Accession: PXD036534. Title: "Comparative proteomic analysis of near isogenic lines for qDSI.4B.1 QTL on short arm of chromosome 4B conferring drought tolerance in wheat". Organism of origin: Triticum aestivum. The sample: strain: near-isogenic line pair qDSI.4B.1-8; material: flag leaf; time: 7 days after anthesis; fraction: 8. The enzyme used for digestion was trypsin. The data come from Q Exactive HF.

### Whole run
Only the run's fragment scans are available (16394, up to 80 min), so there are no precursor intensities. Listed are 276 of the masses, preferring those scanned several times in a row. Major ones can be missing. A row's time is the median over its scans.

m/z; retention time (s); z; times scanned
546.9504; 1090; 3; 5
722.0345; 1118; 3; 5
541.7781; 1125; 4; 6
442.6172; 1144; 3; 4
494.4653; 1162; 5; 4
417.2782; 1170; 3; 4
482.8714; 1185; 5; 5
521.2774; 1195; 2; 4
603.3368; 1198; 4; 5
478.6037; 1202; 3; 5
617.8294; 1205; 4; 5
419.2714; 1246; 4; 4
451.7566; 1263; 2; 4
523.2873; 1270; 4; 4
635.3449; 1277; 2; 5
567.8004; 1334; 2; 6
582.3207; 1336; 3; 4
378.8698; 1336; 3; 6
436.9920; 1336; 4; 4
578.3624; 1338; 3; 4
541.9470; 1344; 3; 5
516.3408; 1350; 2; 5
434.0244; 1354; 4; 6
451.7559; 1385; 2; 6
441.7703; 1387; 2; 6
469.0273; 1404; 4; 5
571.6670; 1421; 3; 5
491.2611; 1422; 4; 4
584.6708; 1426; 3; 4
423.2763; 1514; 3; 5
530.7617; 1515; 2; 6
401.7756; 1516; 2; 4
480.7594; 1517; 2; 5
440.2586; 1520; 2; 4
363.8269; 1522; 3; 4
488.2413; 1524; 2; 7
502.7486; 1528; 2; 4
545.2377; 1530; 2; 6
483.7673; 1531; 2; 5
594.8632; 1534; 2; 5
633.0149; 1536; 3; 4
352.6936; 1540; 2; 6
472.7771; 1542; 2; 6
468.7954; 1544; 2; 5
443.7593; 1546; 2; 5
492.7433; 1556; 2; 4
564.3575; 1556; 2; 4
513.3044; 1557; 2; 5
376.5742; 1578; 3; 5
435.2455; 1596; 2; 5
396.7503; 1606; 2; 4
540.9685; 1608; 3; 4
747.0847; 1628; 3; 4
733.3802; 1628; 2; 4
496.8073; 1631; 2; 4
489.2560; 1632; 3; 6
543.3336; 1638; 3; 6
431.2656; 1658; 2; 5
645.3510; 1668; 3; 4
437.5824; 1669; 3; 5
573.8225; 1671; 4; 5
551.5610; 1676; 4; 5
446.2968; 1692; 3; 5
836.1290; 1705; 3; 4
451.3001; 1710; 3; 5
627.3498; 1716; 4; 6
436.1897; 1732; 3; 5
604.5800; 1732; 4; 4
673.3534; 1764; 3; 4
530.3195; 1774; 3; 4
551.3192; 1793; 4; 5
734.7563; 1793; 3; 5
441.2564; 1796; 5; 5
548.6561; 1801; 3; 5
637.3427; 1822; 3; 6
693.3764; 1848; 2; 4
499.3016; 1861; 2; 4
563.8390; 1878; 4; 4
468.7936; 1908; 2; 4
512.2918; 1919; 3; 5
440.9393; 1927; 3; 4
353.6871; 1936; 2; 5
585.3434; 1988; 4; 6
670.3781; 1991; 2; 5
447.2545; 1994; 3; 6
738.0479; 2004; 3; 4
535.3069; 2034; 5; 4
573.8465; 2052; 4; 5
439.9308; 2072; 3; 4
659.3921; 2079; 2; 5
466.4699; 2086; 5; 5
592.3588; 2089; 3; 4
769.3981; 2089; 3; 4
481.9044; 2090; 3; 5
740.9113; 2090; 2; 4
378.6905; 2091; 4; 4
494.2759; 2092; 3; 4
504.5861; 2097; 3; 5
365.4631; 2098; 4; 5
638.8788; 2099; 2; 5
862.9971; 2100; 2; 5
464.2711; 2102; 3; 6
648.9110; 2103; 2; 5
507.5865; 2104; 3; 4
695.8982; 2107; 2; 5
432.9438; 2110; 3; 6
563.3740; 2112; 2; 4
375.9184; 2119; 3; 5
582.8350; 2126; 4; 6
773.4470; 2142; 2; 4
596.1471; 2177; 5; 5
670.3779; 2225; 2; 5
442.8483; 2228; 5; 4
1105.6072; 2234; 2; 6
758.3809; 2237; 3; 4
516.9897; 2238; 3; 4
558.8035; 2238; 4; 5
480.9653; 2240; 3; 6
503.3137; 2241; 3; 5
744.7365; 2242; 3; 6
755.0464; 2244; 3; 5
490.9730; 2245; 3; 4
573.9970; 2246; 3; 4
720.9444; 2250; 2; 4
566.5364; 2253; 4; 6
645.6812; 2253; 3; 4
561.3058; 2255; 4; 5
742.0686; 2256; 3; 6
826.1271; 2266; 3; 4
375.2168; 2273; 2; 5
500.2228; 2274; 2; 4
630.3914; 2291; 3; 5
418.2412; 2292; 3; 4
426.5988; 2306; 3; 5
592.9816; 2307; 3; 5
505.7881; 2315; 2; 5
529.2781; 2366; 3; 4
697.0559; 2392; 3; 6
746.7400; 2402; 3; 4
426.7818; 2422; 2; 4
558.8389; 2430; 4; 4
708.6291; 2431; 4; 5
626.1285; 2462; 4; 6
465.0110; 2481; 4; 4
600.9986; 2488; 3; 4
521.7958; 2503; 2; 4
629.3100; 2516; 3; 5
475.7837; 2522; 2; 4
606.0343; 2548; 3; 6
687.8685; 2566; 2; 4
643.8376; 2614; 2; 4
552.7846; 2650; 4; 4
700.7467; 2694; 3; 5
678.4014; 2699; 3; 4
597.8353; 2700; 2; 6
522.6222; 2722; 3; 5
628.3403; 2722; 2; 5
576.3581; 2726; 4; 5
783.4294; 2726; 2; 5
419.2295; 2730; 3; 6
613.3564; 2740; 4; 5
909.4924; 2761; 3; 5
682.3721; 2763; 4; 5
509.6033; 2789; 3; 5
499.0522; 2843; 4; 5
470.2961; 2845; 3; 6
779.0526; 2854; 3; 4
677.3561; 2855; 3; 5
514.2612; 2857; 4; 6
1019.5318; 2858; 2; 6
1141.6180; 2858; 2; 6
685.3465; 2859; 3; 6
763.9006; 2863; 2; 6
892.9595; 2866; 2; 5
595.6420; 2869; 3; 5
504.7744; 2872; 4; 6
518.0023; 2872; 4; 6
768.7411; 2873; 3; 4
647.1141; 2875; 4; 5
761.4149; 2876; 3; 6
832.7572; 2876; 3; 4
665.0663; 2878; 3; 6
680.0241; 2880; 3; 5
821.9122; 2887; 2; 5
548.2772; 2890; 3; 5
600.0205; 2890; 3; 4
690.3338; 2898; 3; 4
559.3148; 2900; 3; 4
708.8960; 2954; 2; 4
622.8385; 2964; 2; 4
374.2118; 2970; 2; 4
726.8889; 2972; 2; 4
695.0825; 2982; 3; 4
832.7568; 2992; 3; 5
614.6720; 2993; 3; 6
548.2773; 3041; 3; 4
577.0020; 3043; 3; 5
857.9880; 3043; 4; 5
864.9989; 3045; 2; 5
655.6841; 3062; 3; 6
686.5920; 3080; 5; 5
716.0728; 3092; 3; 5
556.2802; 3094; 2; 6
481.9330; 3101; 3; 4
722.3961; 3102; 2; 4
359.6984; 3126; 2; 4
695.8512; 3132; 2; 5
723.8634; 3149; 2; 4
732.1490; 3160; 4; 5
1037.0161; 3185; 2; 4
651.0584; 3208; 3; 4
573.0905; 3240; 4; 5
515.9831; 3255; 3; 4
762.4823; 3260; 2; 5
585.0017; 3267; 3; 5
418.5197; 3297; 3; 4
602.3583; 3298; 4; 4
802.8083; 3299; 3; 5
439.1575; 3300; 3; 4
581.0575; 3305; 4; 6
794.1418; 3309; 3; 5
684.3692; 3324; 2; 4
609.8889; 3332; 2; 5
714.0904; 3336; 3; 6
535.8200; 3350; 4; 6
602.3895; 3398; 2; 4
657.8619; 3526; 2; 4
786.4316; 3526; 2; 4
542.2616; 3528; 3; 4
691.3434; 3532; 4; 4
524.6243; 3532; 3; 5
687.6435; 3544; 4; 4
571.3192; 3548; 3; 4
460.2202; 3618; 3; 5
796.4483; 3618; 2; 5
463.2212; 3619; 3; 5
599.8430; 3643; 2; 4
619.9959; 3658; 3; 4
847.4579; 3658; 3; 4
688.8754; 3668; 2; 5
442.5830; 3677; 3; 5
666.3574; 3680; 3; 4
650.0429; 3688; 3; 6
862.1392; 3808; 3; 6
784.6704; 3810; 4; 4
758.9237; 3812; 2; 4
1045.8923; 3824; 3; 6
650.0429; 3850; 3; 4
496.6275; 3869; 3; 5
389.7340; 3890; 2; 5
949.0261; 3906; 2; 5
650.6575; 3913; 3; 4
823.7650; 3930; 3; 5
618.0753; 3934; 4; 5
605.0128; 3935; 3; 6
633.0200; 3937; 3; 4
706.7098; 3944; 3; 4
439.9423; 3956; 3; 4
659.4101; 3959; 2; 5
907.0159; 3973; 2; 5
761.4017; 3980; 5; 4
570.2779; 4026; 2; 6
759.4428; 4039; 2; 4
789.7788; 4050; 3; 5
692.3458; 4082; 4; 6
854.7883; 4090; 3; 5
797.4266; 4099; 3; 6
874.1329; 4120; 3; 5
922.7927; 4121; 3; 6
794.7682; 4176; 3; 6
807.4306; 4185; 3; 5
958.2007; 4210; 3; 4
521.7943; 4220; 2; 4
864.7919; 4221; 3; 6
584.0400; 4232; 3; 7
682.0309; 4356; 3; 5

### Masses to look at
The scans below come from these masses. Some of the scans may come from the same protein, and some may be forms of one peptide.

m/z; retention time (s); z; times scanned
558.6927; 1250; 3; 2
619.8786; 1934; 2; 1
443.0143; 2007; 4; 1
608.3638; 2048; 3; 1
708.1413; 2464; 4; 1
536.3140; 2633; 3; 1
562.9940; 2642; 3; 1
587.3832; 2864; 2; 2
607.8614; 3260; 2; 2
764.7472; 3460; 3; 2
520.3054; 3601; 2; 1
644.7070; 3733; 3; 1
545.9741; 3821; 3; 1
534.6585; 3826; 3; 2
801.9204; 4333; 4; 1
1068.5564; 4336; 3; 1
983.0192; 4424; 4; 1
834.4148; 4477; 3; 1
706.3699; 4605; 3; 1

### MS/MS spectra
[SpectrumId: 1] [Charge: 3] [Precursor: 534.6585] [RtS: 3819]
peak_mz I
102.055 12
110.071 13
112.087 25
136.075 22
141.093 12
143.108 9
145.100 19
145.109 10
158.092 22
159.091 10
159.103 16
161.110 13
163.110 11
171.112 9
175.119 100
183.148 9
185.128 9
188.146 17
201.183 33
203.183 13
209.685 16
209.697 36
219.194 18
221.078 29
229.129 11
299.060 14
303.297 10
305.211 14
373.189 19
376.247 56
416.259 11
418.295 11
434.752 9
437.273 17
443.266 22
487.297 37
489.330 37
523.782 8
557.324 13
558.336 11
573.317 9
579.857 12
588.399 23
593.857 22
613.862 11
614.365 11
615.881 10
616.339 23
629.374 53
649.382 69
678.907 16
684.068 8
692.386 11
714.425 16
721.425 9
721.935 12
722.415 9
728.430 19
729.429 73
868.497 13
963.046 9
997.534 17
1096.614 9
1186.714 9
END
Proposed sequence: (+304.21)-ALVERLEAAVAR (99%)
Protein: Adenylyl cyclase-associated protein (LOC123095938, A0A3B6JFR8)
Annotation:
ion	m/z
E immonium	102.055
R-NH3 immonium	112.087
y1-NH3	158.092
int. AV	171.112
y1	175.119
y2-NH3	229.129
cleaved tag	305.211
b1	376.247
y4	416.259
y8-NH3(2+)	434.752
b5(2+)	437.273
y8(2+)	443.266
y5	487.297
b2	489.330
y10(2+)	557.324
b7(2+)	558.336
b3	588.399
b8(2+)	593.857
y11(2+)	613.862
y11(2+) 13C	614.365
y6	616.339
b9(2+)	629.374
b10(2+)	678.907
b11(2+)	714.425
y7	729.429
y8-NH3	868.497
y9-NH3	997.534
y10-NH3	1096.614
b8	1186.714

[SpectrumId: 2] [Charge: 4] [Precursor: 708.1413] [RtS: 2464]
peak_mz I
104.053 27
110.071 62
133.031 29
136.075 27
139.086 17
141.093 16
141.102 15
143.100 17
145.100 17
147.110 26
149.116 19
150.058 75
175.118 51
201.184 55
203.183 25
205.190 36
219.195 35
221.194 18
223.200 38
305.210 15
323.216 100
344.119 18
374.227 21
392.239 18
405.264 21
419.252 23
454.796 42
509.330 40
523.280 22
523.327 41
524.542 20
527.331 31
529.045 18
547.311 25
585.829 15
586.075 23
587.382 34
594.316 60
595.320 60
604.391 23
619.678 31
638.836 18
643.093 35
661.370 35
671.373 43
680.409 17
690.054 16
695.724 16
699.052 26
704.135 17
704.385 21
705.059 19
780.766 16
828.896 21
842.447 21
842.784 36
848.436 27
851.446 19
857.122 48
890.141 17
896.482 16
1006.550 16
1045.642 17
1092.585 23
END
Proposed sequence: (+304.21)-NQVSDNYYRPDLTK(+304.21)PALAR (90%)
Protein: Ribosomal eL28/Mak16 domain-containing protein (LOC123078860, W5DEJ5)
Annotation:
ion	m/z
Y immonium	136.075
y1	175.118
cleaved tag	305.210
b1	419.252
y5	527.331
b2	547.311
y8(2+)	587.382
y14(3+)	661.370
b11(2+)	828.896
b5	848.436
y16(2+)	1092.585

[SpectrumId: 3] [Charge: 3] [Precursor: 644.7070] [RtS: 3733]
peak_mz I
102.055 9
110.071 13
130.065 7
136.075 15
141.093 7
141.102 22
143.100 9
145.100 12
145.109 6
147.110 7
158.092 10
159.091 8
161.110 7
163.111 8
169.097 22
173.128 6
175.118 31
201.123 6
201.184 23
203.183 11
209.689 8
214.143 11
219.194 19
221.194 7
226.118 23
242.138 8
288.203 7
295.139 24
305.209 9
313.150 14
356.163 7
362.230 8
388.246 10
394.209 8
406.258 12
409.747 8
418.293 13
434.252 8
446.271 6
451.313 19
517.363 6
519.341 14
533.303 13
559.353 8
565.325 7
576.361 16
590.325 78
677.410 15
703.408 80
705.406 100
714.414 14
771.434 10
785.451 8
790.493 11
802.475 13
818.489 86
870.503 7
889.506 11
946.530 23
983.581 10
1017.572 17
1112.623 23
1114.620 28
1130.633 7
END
Proposed sequence: (+304.21)-TLGELPAGSVIGSASLR (99%)
Protein: Porphobilinogen deaminase, chloroplastic (LOC123144012, A0A3B6QCF8)
Annotation:
ion	m/z
E immonium	102.055
int. PA-CO	141.102
y1-NH3	158.092
int. PA	169.097
int. SL-CO	173.128
y1	175.118
int. SL	201.123
int. PAG	226.118
y2	288.203
int. PAGS	313.150
b1	406.258
y4	446.271
b2	519.341
y5	533.303
b3	576.361
y6	590.325
a4	677.410
y7	703.408
b4	705.406
y8-NH3	785.451
a5	790.493
y8	802.475
b5	818.489
y9	889.506
y10	946.530
y11	1017.572
b9-H2O	1112.623
y12	1114.620
b9	1130.633

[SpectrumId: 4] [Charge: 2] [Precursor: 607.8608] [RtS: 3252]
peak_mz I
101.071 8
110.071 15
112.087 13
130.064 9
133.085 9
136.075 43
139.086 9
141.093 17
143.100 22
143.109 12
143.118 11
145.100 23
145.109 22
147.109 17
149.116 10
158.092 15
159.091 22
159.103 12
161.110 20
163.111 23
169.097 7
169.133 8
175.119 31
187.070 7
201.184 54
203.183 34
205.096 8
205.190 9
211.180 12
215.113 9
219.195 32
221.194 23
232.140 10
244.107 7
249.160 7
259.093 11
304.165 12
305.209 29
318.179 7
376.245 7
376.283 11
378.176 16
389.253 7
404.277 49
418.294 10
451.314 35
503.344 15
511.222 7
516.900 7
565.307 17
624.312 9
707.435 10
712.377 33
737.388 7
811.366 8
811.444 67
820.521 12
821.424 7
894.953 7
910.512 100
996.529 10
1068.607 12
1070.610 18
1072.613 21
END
Proposed sequence: (+304.21)-VVFGLYGR (99%)
Protein: PPIase cyclophilin-type domain-containing protein (LOC123165829, A0A3B6TPQ4)
Annotation:
ion	m/z
R-NH3 immonium	112.087
Y immonium	136.075
y1-NH3	158.092
y1	175.119
y2-NH3	215.113
y2	232.140
int. VFG	304.165
cleaved tag	305.209
int. FGL	318.179
a1	376.283
y3-NH3	378.176
b1	404.277
b2	503.344
y5	565.307
b4	707.435
y6	712.377
y7	811.444
b5	820.521

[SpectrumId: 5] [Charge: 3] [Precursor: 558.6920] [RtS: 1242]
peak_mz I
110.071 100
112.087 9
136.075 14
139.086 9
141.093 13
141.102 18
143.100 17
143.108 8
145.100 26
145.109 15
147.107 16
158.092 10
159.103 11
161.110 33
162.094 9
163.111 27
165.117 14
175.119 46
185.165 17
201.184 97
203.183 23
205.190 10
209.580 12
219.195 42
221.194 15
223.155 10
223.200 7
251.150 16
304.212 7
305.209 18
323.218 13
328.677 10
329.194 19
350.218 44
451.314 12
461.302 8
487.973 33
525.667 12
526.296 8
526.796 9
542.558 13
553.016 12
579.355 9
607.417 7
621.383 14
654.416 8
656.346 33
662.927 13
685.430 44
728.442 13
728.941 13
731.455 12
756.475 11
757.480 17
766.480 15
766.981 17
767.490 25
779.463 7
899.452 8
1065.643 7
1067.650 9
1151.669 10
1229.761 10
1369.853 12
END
Proposed sequence: VLHLK(+304.21)GDRK(+304.21) (65%)
Protein: NAD-dependent epimerase/dehydratase domain-containing protein (CFC21_075823, A0A9R1HQS6), if the peptide is right
Annotation:
ion	m/z
H immonium	110.071
R-NH3 immonium	112.087
a2	185.165
y2(2+)	304.212
cleaved tag	305.209
b3	350.218
y1	451.314
y7(3+)	487.973
y8(3+)	525.667
precursor-NH3(3+)	553.016
y2	607.417
y6-NH3(2+)	654.416
y6(2+)	662.927
y7(2+)	731.455
y4	779.463
b7	1067.650

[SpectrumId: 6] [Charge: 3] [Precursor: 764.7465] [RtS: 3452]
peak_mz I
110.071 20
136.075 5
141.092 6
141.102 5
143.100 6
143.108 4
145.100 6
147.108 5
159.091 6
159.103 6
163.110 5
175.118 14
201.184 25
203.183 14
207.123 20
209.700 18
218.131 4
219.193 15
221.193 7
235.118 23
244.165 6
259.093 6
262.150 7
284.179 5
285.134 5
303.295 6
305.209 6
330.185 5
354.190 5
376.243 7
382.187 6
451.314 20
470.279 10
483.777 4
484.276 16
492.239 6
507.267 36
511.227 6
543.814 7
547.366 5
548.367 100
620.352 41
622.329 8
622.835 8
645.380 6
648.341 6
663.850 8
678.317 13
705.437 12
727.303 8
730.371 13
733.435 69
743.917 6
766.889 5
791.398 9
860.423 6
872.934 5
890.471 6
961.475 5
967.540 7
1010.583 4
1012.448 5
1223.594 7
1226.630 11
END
Proposed sequence: (+304.21)-SDLLPHFETDAVDPK(+304.21) (99%)
Protein: NAD-dependent epimerase/dehydratase domain-containing protein (CFC21_075823, A0A9R1HQS6)
Annotation:
ion	m/z
H immonium	110.071
int. PH-CO	207.123
int. PH	235.118
int. HF	285.134
cleaved tag	305.209
int. PHF	382.187
y1	451.314
b6(2+)	484.276
b2	507.267
int. PHFE	511.227
y2	548.367
b3	620.352
b8(2+)	622.329
b8(2+) 13C	622.835
y3-H2O	645.380
b9-H2O(2+)	663.850
a4	705.437
int. PHFETD	727.303
b10(2+)	730.371
b4	733.435
b13(2+)	872.934
b6	967.540

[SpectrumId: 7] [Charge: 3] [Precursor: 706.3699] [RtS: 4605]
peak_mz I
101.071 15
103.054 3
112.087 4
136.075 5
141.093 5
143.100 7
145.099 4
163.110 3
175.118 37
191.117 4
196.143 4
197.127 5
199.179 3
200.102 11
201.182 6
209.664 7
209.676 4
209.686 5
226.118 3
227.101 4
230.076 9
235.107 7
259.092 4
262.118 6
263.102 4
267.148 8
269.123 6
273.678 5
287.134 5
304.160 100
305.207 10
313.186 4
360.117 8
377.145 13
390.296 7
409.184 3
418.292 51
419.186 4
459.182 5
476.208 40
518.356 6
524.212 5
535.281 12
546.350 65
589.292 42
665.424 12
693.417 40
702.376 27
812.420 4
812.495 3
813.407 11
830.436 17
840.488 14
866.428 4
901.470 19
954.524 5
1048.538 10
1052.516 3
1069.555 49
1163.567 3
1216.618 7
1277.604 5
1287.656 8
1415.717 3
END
Proposed sequence: (+304.21)-IQFFNDFAQLIGDER (99%)
Protein: PPIase cyclophilin-type domain-containing protein (LOC123165829, A0A3B6TPQ4)
Annotation:
ion	m/z
Q immonium	101.071
R-NH3 immonium	112.087
y1	175.118
int. AQ	200.102
int. ND	230.076
int. DF-CO	235.107
int. FN	262.118
int. DF	263.102
y2-NH3	287.134
y2	304.160
int. AQL	313.186
int. FND	377.145
a1	390.296
int. FFN	409.184
b1	418.292
y3	419.186
y4-NH3	459.182
y4	476.208
a2	518.356
int. FFND	524.212
b2	546.350
y5	589.292
a3	665.424
b3	693.417
y6	702.376
y7-H2O	812.420
a4	812.495
y7-NH3	813.407
y7	830.436
b4	840.488
y8	901.470
b5	954.524
y9	1048.538
b6	1069.555
y10	1163.567
b7	1216.618
y11	1277.604
b8	1287.656
b9	1415.717

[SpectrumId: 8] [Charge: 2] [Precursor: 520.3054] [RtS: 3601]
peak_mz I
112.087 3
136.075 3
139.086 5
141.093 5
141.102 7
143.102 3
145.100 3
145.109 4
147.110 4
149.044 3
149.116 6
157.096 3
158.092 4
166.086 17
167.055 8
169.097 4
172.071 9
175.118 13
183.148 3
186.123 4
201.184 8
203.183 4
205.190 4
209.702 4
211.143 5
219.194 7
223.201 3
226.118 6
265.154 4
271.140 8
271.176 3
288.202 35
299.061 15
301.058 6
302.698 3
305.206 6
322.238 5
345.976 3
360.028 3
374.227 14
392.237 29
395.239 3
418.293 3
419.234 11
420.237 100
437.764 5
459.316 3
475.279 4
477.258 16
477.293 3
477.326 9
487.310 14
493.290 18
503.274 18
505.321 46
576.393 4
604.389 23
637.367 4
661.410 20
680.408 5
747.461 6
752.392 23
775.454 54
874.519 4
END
Proposed sequence: none found

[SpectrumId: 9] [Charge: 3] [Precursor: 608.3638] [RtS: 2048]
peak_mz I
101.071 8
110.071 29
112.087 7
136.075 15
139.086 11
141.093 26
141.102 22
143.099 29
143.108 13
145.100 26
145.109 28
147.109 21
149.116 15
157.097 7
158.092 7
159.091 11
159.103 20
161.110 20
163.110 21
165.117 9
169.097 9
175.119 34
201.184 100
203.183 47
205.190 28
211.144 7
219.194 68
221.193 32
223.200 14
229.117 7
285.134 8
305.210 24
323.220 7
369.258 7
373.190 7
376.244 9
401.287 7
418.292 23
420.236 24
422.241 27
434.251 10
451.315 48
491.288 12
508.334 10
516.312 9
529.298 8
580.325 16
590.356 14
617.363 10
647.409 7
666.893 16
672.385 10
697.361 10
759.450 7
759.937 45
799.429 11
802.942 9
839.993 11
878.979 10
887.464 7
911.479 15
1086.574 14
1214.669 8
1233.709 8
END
Proposed sequence: (+304.21)-WVVENQVGRK(+304.21) (30%)
Protein: Adenylyl cyclase-associated protein (LOC123095938, A0A3B6JFR8), if the peptide is right
Annotation:
ion	m/z
Q immonium	101.071
R-NH3 immonium	112.087
W immonium	159.091
cleaved tag	305.210
y1	451.315
b1	491.288
b2	590.356
y8(2+)	617.363
y3-NH3	647.409
y9(2+)	666.893
y8	1233.709

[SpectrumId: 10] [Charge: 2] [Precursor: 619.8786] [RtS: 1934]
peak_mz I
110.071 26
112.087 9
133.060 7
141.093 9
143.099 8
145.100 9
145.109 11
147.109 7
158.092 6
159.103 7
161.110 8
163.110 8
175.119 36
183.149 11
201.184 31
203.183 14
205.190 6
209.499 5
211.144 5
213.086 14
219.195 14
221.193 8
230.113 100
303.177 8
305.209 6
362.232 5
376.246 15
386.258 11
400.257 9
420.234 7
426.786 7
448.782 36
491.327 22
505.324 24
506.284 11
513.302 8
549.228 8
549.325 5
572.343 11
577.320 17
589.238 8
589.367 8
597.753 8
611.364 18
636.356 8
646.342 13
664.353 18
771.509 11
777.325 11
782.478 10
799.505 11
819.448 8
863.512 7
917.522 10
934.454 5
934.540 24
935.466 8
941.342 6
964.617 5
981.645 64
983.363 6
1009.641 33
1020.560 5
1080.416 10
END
Proposed sequence: (+304.21)-AGRPIPIPN (98%)
Protein: NAD-dependent epimerase/dehydratase domain-containing protein (CFC21_075823, A0A9R1HQS6)
Annotation:
ion	m/z
R-NH3 immonium	112.087
y1	133.060
y2-NH3	213.086
y2	230.113
cleaved tag	305.209
b1	376.246
b5(2+)	400.257
b6(2+)	448.782
b7(2+)	505.324
b3-NH3	572.343
b3	589.367
precursor-NH3(2+)	611.364
a5	771.509
b5-NH3	782.478
b5	799.505
y8	863.512
a7	981.645
b7	1009.641

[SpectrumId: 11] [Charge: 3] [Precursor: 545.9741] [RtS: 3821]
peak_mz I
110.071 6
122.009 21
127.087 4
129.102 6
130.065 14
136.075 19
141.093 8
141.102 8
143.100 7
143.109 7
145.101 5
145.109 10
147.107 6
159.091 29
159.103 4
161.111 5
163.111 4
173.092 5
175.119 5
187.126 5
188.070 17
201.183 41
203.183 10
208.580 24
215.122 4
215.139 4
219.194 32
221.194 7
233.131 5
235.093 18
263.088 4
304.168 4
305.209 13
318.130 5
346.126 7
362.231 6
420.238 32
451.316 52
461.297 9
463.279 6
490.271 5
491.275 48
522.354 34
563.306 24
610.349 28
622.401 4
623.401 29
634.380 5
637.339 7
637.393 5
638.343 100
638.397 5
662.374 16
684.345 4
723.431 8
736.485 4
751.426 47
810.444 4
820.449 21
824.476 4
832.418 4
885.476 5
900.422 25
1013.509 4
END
Proposed sequence: (+304.21)-DAFIC(+45.99)LTAK(+304.21) (99%)
Protein: Porphobilinogen deaminase, chloroplastic (LOC123144012, A0A3B6QCF8)
Annotation:
ion	m/z
int. TA	173.092
int. LT	215.139
int. IC(+45.99)-CO	235.093
int. IC(+45.99)	263.088
b1	420.238
y1	451.316
a2	463.279
b2	491.275
y2	522.354
a3	610.349
y3	623.401
b3	638.343
a4	723.431
y4	736.485
b4	751.426
y5	885.476
b5	900.422
b6	1013.509

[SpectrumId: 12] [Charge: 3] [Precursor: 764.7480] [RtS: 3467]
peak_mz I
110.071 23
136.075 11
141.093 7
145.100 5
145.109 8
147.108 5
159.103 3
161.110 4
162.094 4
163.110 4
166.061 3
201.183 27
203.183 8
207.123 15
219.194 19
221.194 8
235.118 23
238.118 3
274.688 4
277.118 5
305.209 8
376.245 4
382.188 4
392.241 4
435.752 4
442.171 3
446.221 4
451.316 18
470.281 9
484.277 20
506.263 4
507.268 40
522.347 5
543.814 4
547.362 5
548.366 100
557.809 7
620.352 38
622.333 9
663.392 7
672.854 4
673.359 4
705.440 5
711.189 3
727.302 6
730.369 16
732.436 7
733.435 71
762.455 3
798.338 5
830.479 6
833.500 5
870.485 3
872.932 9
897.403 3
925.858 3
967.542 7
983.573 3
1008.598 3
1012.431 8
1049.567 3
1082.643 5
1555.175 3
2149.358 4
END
Same precursor as scan 6 and at about the same time. Recurring here: that scan's b4, b6, b6(2+), b8(2+), b10(2+), b13(2+), y1 and y2.
Proposed sequence: (+304.21)-SDLLPHFETDAVDPK(+304.21) (99%)
Protein: NAD-dependent epimerase/dehydratase domain-containing protein (CFC21_075823, A0A9R1HQS6)
Annotation:
ion	m/z
H immonium	110.071
int. PH-CO	207.123
int. PH	235.118
y2(2+)	274.688
int. FE	277.118
cleaved tag	305.209
b1	392.241
y1	451.316
b6(2+)	484.277
b2	507.268
y2	548.366
b7(2+)	557.809
b3	620.352
b8(2+)	622.333
y3	663.392
b9(2+)	672.854
b9(2+) 13C	673.359
a4	705.440
int. PHFETD	727.302
b10(2+)	730.369
b4	733.435
y4	762.455
b5	830.479
y5	833.500
b13(2+)	872.932
b6	967.542
y7	1049.567

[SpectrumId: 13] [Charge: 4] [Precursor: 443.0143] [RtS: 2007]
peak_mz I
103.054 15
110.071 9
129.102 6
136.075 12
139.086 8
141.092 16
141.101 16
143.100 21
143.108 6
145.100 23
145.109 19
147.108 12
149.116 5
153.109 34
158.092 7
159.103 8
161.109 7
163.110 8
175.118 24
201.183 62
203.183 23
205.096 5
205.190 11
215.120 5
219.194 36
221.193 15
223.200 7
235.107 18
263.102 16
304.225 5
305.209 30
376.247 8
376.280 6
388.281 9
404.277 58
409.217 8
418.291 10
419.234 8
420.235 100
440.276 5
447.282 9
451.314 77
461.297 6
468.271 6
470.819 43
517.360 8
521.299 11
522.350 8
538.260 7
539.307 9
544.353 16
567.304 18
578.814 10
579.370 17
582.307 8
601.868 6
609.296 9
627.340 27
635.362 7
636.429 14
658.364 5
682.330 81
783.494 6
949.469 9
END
Proposed sequence: (+304.21)-DFDFGK(+304.21)K(+304.21) (85%)
Protein: NAD-dependent epimerase/dehydratase domain-containing protein (CFC21_075823, A0A9R1HQS6)
Annotation:
ion	m/z
cleaved tag	305.209
b1	420.235
y1	451.314
y3(2+)	470.819
a2	539.307
y4(2+)	544.353
b2	567.304
y5(2+)	601.868
b3	682.330

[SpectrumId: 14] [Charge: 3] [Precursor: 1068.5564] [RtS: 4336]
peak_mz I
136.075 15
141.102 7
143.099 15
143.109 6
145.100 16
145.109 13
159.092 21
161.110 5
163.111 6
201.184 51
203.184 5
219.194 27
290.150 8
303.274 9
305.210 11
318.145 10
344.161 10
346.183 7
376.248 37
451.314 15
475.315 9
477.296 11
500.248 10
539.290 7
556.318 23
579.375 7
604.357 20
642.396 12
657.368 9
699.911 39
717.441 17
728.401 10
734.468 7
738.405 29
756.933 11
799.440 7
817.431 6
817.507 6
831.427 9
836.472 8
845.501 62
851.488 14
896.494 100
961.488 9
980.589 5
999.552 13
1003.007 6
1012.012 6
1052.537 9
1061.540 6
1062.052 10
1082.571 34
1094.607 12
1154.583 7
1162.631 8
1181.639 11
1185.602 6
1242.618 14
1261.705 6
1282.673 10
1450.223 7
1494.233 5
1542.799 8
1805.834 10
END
Proposed sequence: (+304.21)-AVELQPGYVTAWNNLGDAYEQQK(+304.21) isolated at M+1 (85%); (+304.21)-AVELQPGYVTAWN(+0.98)NLGDAYEQQK(+304.21) (5%); (+304.21)-AVELQPGYVTAWNN(+0.98)LGDAYEQQK(+304.21) (5%)
Protein: Uncharacterized protein (LOC123076763, A0A3B6GJM5)
Annotation (first sequence):
ion	m/z
Y immonium	136.075
W immonium	159.092
cleaved tag	305.210
int. PGY	318.145
b1	376.248
y1	451.314
b2	475.315
y2	579.375
b3	604.357
b4	717.441
a5	817.507
y4	836.472
b5	845.501
y15-H2O(2+)	1012.012
b8	1162.631
y7	1185.602
y8	1242.618
b9	1261.705

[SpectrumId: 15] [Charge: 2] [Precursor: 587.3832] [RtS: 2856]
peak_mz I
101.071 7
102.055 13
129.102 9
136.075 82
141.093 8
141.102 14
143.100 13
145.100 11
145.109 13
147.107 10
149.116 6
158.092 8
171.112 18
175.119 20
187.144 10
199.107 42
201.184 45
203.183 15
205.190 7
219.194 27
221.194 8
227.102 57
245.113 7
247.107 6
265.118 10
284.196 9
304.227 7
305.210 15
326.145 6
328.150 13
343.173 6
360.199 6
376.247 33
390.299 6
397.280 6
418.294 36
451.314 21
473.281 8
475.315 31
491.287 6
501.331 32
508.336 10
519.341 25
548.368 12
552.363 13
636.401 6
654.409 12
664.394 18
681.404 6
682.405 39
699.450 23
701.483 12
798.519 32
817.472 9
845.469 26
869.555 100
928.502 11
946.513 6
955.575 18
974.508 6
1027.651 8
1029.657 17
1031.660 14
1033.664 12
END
Proposed sequence: (+304.21)-AVILLQGR (98%)
Protein: 60S ribosomal protein L27 (CFC21_100449, A0A9R1M1H3)
Annotation:
ion	m/z
Q immonium	101.071
y1-NH3	158.092
y1	175.119
cleaved tag	305.210
y3-NH3	343.173
y3	360.199
b1	376.247
y4	473.281
b2	475.315
y6	699.450
b4	701.483
y7	798.519

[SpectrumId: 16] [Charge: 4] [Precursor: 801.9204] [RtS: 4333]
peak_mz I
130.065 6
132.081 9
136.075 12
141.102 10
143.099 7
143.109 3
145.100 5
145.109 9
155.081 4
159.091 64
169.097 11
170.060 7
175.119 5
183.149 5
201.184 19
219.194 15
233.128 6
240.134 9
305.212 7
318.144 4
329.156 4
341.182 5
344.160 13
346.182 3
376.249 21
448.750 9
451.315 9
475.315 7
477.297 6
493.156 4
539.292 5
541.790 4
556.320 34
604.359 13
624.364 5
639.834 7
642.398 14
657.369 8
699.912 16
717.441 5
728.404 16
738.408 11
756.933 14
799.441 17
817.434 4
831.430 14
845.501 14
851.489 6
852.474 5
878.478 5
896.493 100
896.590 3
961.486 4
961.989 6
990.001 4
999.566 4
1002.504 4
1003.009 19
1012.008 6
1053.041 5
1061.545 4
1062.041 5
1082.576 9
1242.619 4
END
Proposed sequence: (+304.21)-AVELQPGYVTAWNNLGDAYEQQK(+304.21) isolated at M+2 (85%)
Protein: Uncharacterized protein (LOC123076763, A0A3B6GJM5)
Annotation:
ion	m/z
Y immonium	136.075
W immonium	159.091
cleaved tag	305.212
int. PGY	318.144
b1	376.249
y1	451.315
b2	475.315
b3	604.359
b4	717.441
b5	845.501
b7	999.566
y15-H2O(2+)	1012.008
y8	1242.619

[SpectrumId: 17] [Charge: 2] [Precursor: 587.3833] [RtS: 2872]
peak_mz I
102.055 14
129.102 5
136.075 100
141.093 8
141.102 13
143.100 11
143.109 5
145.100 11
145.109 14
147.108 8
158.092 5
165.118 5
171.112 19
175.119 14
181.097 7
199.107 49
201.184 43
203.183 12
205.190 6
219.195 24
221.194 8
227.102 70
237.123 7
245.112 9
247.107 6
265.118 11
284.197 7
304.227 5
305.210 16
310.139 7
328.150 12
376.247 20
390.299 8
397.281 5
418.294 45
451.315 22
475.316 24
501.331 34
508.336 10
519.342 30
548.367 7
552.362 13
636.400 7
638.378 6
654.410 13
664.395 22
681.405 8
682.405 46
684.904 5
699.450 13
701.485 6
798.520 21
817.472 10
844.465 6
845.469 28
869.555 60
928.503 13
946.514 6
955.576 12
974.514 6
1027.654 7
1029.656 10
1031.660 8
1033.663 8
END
Same precursor as scan 15 and at about the same time. Shared peaks include scan 15's b1, b2, b4, y1, y6 and y7.
Proposed sequence: (+304.21)-AVILLQGR (90%)
Protein: 60S ribosomal protein L27 (CFC21_100449, A0A9R1M1H3)
Annotation:
ion	m/z
y1-NH3	158.092
y1	175.119
cleaved tag	305.210
b1	376.247
b2	475.316
y6	699.450
b4	701.485
y7	798.520

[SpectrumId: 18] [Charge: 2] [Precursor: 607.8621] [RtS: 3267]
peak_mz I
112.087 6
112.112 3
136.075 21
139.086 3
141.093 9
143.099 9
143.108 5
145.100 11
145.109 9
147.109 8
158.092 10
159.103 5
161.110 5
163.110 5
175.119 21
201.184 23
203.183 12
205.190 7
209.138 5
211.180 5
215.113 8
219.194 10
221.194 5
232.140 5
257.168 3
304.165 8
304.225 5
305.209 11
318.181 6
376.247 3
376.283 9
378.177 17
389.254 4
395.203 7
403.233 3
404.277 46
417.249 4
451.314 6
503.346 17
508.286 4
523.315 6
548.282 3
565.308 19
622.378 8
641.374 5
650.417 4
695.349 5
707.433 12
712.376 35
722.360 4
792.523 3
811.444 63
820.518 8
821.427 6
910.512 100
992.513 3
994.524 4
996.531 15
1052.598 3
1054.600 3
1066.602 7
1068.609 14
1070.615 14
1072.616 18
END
The same precursor as scan 4 and at about the same time. Shared peaks include that scan's b2, b4, b5, y1, y2, y5, y6 and y7.
Proposed sequence: (+304.21)-VVFGLYGR (99%)
Protein: PPIase cyclophilin-type domain-containing protein (LOC123165829, A0A3B6TPQ4)
Annotation:
ion	m/z
R-NH3 immonium	112.087
Y immonium	136.075
y1-NH3	158.092
y1	175.119
y2-NH3	215.113
y2	232.140
int. VFG	304.165
cleaved tag	305.209
int. FGL	318.181
a1	376.283
y3-NH3	378.177
y3	395.203
b1	404.277
int. VFGL	417.249
b2	503.346
y4	508.286
y5-NH3	548.282
y5	565.308
b3	650.417
y6-NH3	695.349
b4	707.433
y6	712.376
a5	792.523
y7	811.444
b5	820.518

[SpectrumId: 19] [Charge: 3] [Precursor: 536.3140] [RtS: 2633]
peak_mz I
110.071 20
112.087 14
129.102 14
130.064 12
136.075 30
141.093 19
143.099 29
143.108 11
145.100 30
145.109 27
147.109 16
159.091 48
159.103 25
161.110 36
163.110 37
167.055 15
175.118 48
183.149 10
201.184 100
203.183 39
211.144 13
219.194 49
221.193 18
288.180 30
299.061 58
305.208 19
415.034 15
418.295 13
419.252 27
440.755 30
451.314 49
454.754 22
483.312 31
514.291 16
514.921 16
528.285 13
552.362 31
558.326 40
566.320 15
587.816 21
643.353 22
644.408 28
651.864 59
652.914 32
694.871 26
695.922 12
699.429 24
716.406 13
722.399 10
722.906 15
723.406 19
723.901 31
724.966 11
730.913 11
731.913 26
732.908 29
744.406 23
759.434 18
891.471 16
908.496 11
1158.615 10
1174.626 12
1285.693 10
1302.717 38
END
Proposed sequence: (+304.21)-NRWFFTK(+304.21) (99%)
Protein: 60S ribosomal protein L27 (CFC21_100449, A0A9R1M1H3)
Annotation:
ion	m/z
R-NH3 immonium	112.087
W immonium	159.091
b2(2+)	288.180
cleaved tag	305.208
b1	419.252
y1	451.314
b4(2+)	454.754
b5(2+)	528.285
y2	552.362
b2-NH3	558.326
y3	699.429
b3-NH3	744.406
b4-NH3	891.471
b4	908.496

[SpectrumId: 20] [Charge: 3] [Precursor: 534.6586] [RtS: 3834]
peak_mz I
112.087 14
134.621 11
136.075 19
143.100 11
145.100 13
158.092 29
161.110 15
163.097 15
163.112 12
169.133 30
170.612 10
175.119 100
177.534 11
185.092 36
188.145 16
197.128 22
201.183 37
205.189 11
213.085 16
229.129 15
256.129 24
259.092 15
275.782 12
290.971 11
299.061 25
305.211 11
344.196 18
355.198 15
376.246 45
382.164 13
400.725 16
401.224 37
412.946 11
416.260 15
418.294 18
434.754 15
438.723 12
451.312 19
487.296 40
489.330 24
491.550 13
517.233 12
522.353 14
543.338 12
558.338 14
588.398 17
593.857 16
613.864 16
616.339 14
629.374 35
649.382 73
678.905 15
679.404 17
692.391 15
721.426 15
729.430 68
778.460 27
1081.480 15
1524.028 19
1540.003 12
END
Same precursor as scan 1 and at about the same time. The peaks in common include scan 1's b9(2+), b10(2+), y1, y4, y5, y6, y7 and y11(2+).
Proposed sequence: (+304.21)-ALVERLEAAVAR (99%)
Protein: Adenylyl cyclase-associated protein (LOC123095938, A0A3B6JFR8)
Annotation:
ion	m/z
R-NH3 immonium	112.087
y1-NH3	158.092
y1	175.119
y2-NH3	229.129
cleaved tag	305.211
b1	376.246
y4	416.260
y8-NH3(2+)	434.754
y5	487.296
b2	489.330
b7(2+)	558.338
b3	588.398
b8(2+)	593.857
y11(2+)	613.864
y6	616.339
b9(2+)	629.374
b10(2+)	678.905
b10(2+) 13C	679.404
y7	729.430

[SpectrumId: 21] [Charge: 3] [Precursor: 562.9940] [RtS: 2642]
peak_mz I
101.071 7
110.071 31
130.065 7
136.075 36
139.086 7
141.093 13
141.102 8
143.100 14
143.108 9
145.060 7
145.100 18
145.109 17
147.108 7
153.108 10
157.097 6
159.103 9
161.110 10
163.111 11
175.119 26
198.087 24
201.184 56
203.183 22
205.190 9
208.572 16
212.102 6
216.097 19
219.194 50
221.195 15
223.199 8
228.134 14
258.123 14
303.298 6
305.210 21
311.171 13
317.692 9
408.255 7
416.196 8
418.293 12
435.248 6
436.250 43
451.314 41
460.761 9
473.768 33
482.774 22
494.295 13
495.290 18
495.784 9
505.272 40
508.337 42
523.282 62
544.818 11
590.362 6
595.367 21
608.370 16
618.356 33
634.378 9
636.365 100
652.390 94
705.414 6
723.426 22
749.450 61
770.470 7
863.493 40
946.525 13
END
Proposed sequence: (+304.21)-MSILNTAGSGK(+304.21) (99%)
Protein: Alpha-glucan phosphorylase, H isozyme (Q9LKJ3)
Annotation:
ion	m/z
int. GS	145.060
int. NT-H2O	198.087
int. NT	216.097
int. LN	228.134
cleaved tag	305.210
y4-H2O(2+)	317.692
a1	408.255
b1	436.250
y1	451.314
y7-H2O(2+)	460.761
a2	495.290
b2-H2O	505.272
y2	508.337
b2	523.282
y3	595.367
a3	608.370
b3-H2O	618.356
y4-H2O	634.378
b3	636.365
y4	652.390
y5-H2O	705.414
y5	723.426
b4	749.450
b5	863.493
b6-H2O	946.525

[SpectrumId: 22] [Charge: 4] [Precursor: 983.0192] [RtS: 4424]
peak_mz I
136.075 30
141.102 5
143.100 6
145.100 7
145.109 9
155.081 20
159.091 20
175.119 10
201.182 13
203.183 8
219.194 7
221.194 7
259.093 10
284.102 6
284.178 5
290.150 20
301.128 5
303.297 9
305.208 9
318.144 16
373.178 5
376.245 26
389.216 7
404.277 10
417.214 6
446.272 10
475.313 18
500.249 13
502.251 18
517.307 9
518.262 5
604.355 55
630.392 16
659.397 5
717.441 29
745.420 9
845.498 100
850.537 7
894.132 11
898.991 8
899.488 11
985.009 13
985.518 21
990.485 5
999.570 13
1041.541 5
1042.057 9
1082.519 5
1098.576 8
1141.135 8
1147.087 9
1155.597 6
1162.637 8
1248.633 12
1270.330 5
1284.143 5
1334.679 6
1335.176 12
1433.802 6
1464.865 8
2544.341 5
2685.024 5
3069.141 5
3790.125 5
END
Proposed sequence: (+304.21)-AVELQPGYVTAWNNLGDAYEQQK(+304.21)DLASALR (99%)
Protein: Uncharacterized protein (LOC123076763, A0A3B6GJM5)
Annotation:
ion	m/z
Y immonium	136.075
int. PG	155.081
W immonium	159.091
y1	175.119
int. WN	301.128
int. PGY	318.144
b1	376.245
int. PGYV	417.214
y4	446.272
b2	475.313
y5	517.307
int. PGYVT	518.262
b3	604.355
y6	630.392
b4	717.441
y7	745.420
b5	845.498
y13(2+)	898.991
y13(2+) 13C	899.488
y15(2+)	985.009
y15(2+) 13C	985.518
b7	999.570
y16(2+)	1041.541
y17(2+)	1098.576
y18-NH3(2+)	1147.087
y18(2+)	1155.597
b8	1162.637
y19(2+)	1248.633
y20(2+)	1284.143
y21(2+)	1334.679
y21(2+) 13C	1335.176
b11	1433.802

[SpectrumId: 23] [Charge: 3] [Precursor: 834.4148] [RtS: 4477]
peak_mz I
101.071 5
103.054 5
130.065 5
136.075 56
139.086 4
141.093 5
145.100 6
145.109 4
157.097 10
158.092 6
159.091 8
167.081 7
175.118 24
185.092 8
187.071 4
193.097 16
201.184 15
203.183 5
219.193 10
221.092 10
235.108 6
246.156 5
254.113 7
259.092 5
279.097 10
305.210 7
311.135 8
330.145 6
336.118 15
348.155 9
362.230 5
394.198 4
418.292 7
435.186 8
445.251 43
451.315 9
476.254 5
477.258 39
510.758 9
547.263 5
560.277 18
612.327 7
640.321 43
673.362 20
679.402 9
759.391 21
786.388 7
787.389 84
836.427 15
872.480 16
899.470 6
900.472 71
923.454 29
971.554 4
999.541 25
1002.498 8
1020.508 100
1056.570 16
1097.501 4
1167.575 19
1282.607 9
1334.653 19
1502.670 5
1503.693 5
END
Proposed sequence: (+304.21)-GDYFLVGYDFPSYIDAQAR (99%)
Protein: Alpha-glucan phosphorylase, H isozyme (Q9LKJ3)
Annotation:
ion	m/z
Q immonium	101.071
Y immonium	136.075
int. VG	157.097
y1-NH3	158.092
int. PS-H2O	167.081
y1	175.118
int. PS	185.092
int. DA	187.071
int. GY-CO	193.097
int. GY	221.092
y2	246.156
int. DY	279.097
cleaved tag	305.210
int. PSY-H2O	330.145
int. GYD	336.118
int. PSY	348.155
b1	362.230
int. VGYD	435.186
y4	445.251
b2	477.258
y9(2+)	510.758
y5	560.277
a3	612.327
b3	640.321
y6	673.362
a4	759.391
b4	787.389
y7	836.427
a5	872.480
b5	900.472
y8	923.454
b6	999.541
y9-H2O	1002.498
y9	1020.508
b7	1056.570
y10	1167.575
y11	1282.607
b9	1334.653

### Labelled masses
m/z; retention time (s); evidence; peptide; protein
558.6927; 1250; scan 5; VLHLK(+304.21)GDRK(+304.21) (uncertain); NAD-dependent epimerase/dehydratase domain-containing protein (A0A9R1HQS6), if the peptide is right
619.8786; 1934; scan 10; (+304.21)-AGRPIPIPN; NAD-dependent epimerase/dehydratase domain-containing protein (A0A9R1HQS6)
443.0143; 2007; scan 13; (+304.21)-DFDFGK(+304.21)K(+304.21); NAD-dependent epimerase/dehydratase domain-containing protein (A0A9R1HQS6)
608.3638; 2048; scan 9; (+304.21)-WVVENQVGRK(+304.21) (only a guess); Adenylyl cyclase-associated protein (A0A3B6JFR8), if the peptide is right
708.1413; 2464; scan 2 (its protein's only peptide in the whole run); (+304.21)-NQVSDNYYRPDLTK(+304.21)PALAR; Ribosomal eL28/Mak16 domain-containing protein (W5DEJ5) (rests on one peptide)
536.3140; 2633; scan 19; (+304.21)-NRWFFTK(+304.21); 60S ribosomal protein L27 (A0A9R1M1H3)
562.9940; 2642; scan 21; (+304.21)-MSILNTAGSGK(+304.21); Alpha-glucan phosphorylase, H isozyme (Q9LKJ3)
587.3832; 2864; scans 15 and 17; (+304.21)-AVILLQGR; 60S ribosomal protein L27 (A0A9R1M1H3)
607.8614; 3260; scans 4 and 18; (+304.21)-VVFGLYGR; PPIase cyclophilin-type domain-containing protein (A0A3B6TPQ4)
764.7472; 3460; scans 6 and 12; (+304.21)-SDLLPHFETDAVDPK(+304.21); NAD-dependent epimerase/dehydratase domain-containing protein (A0A9R1HQS6)
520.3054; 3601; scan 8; unassigned; -
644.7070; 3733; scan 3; (+304.21)-TLGELPAGSVIGSASLR; Porphobilinogen deaminase, chloroplastic (A0A3B6QCF8)
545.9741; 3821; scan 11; (+304.21)-DAFIC(+45.99)LTAK(+304.21); Porphobilinogen deaminase, chloroplastic (A0A3B6QCF8)
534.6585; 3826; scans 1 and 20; (+304.21)-ALVERLEAAVAR; Adenylyl cyclase-associated protein (A0A3B6JFR8)
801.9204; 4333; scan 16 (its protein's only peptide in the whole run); (+304.21)-AVELQPGYVTAWNNLGDAYEQQK(+304.21) isolated at M+2; Uncharacterized protein (A0A3B6GJM5) (rests on one peptide)
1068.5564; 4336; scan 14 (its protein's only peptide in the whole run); (+304.21)-AVELQPGYVTAWNNLGDAYEQQK(+304.21) isolated at M+1; Uncharacterized protein (A0A3B6GJM5) (rests on one peptide)
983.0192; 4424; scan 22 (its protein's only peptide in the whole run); (+304.21)-AVELQPGYVTAWNNLGDAYEQQK(+304.21)DLASALR; Uncharacterized protein (A0A3B6GJM5) (rests on one peptide)
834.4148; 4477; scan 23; (+304.21)-GDYFLVGYDFPSYIDAQAR; Alpha-glucan phosphorylase, H isozyme (Q9LKJ3)
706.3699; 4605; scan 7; (+304.21)-IQFFNDFAQLIGDER; PPIase cyclophilin-type domain-containing protein (A0A3B6TPQ4)

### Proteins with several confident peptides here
- Scans 3 and 11: 2 peptides of Porphobilinogen deaminase, chloroplastic (LOC123144012, A0A3B6QCF8). These scans cover residues 147-172 of its 351 residues.
- Scans 4, 7 and 18: 2 peptides of PPIase cyclophilin-type domain-containing protein (LOC123165829, A0A3B6TPQ4). These scans cover residues 214-221 and 363-377 of its 413 residues.
- Scans 6, 10, 12 and 13: 3 peptides of NAD-dependent epimerase/dehydratase domain-containing protein (CFC21_075823, A0A9R1HQS6). These scans cover residues 169-183, 230-238 and 305-311 of its 377 residues. Scan 5 may belong here too.
- Scans 14, 16 and 22: 2 peptides of Uncharacterized protein (LOC123076763, A0A3B6GJM5). These scans cover residues 255-284 of its 324 residues.
- Scans 15, 17 and 19: 2 peptides of 60S ribosomal protein L27 (CFC21_100449, A0A9R1M1H3). These scans cover residues 10-17 and 128-134 of its 137 residues.
- Scans 21 and 23: 2 peptides of Alpha-glucan phosphorylase, H isozyme (Q9LKJ3). These scans cover residues 767-785 and 799-809 of its 832 residues.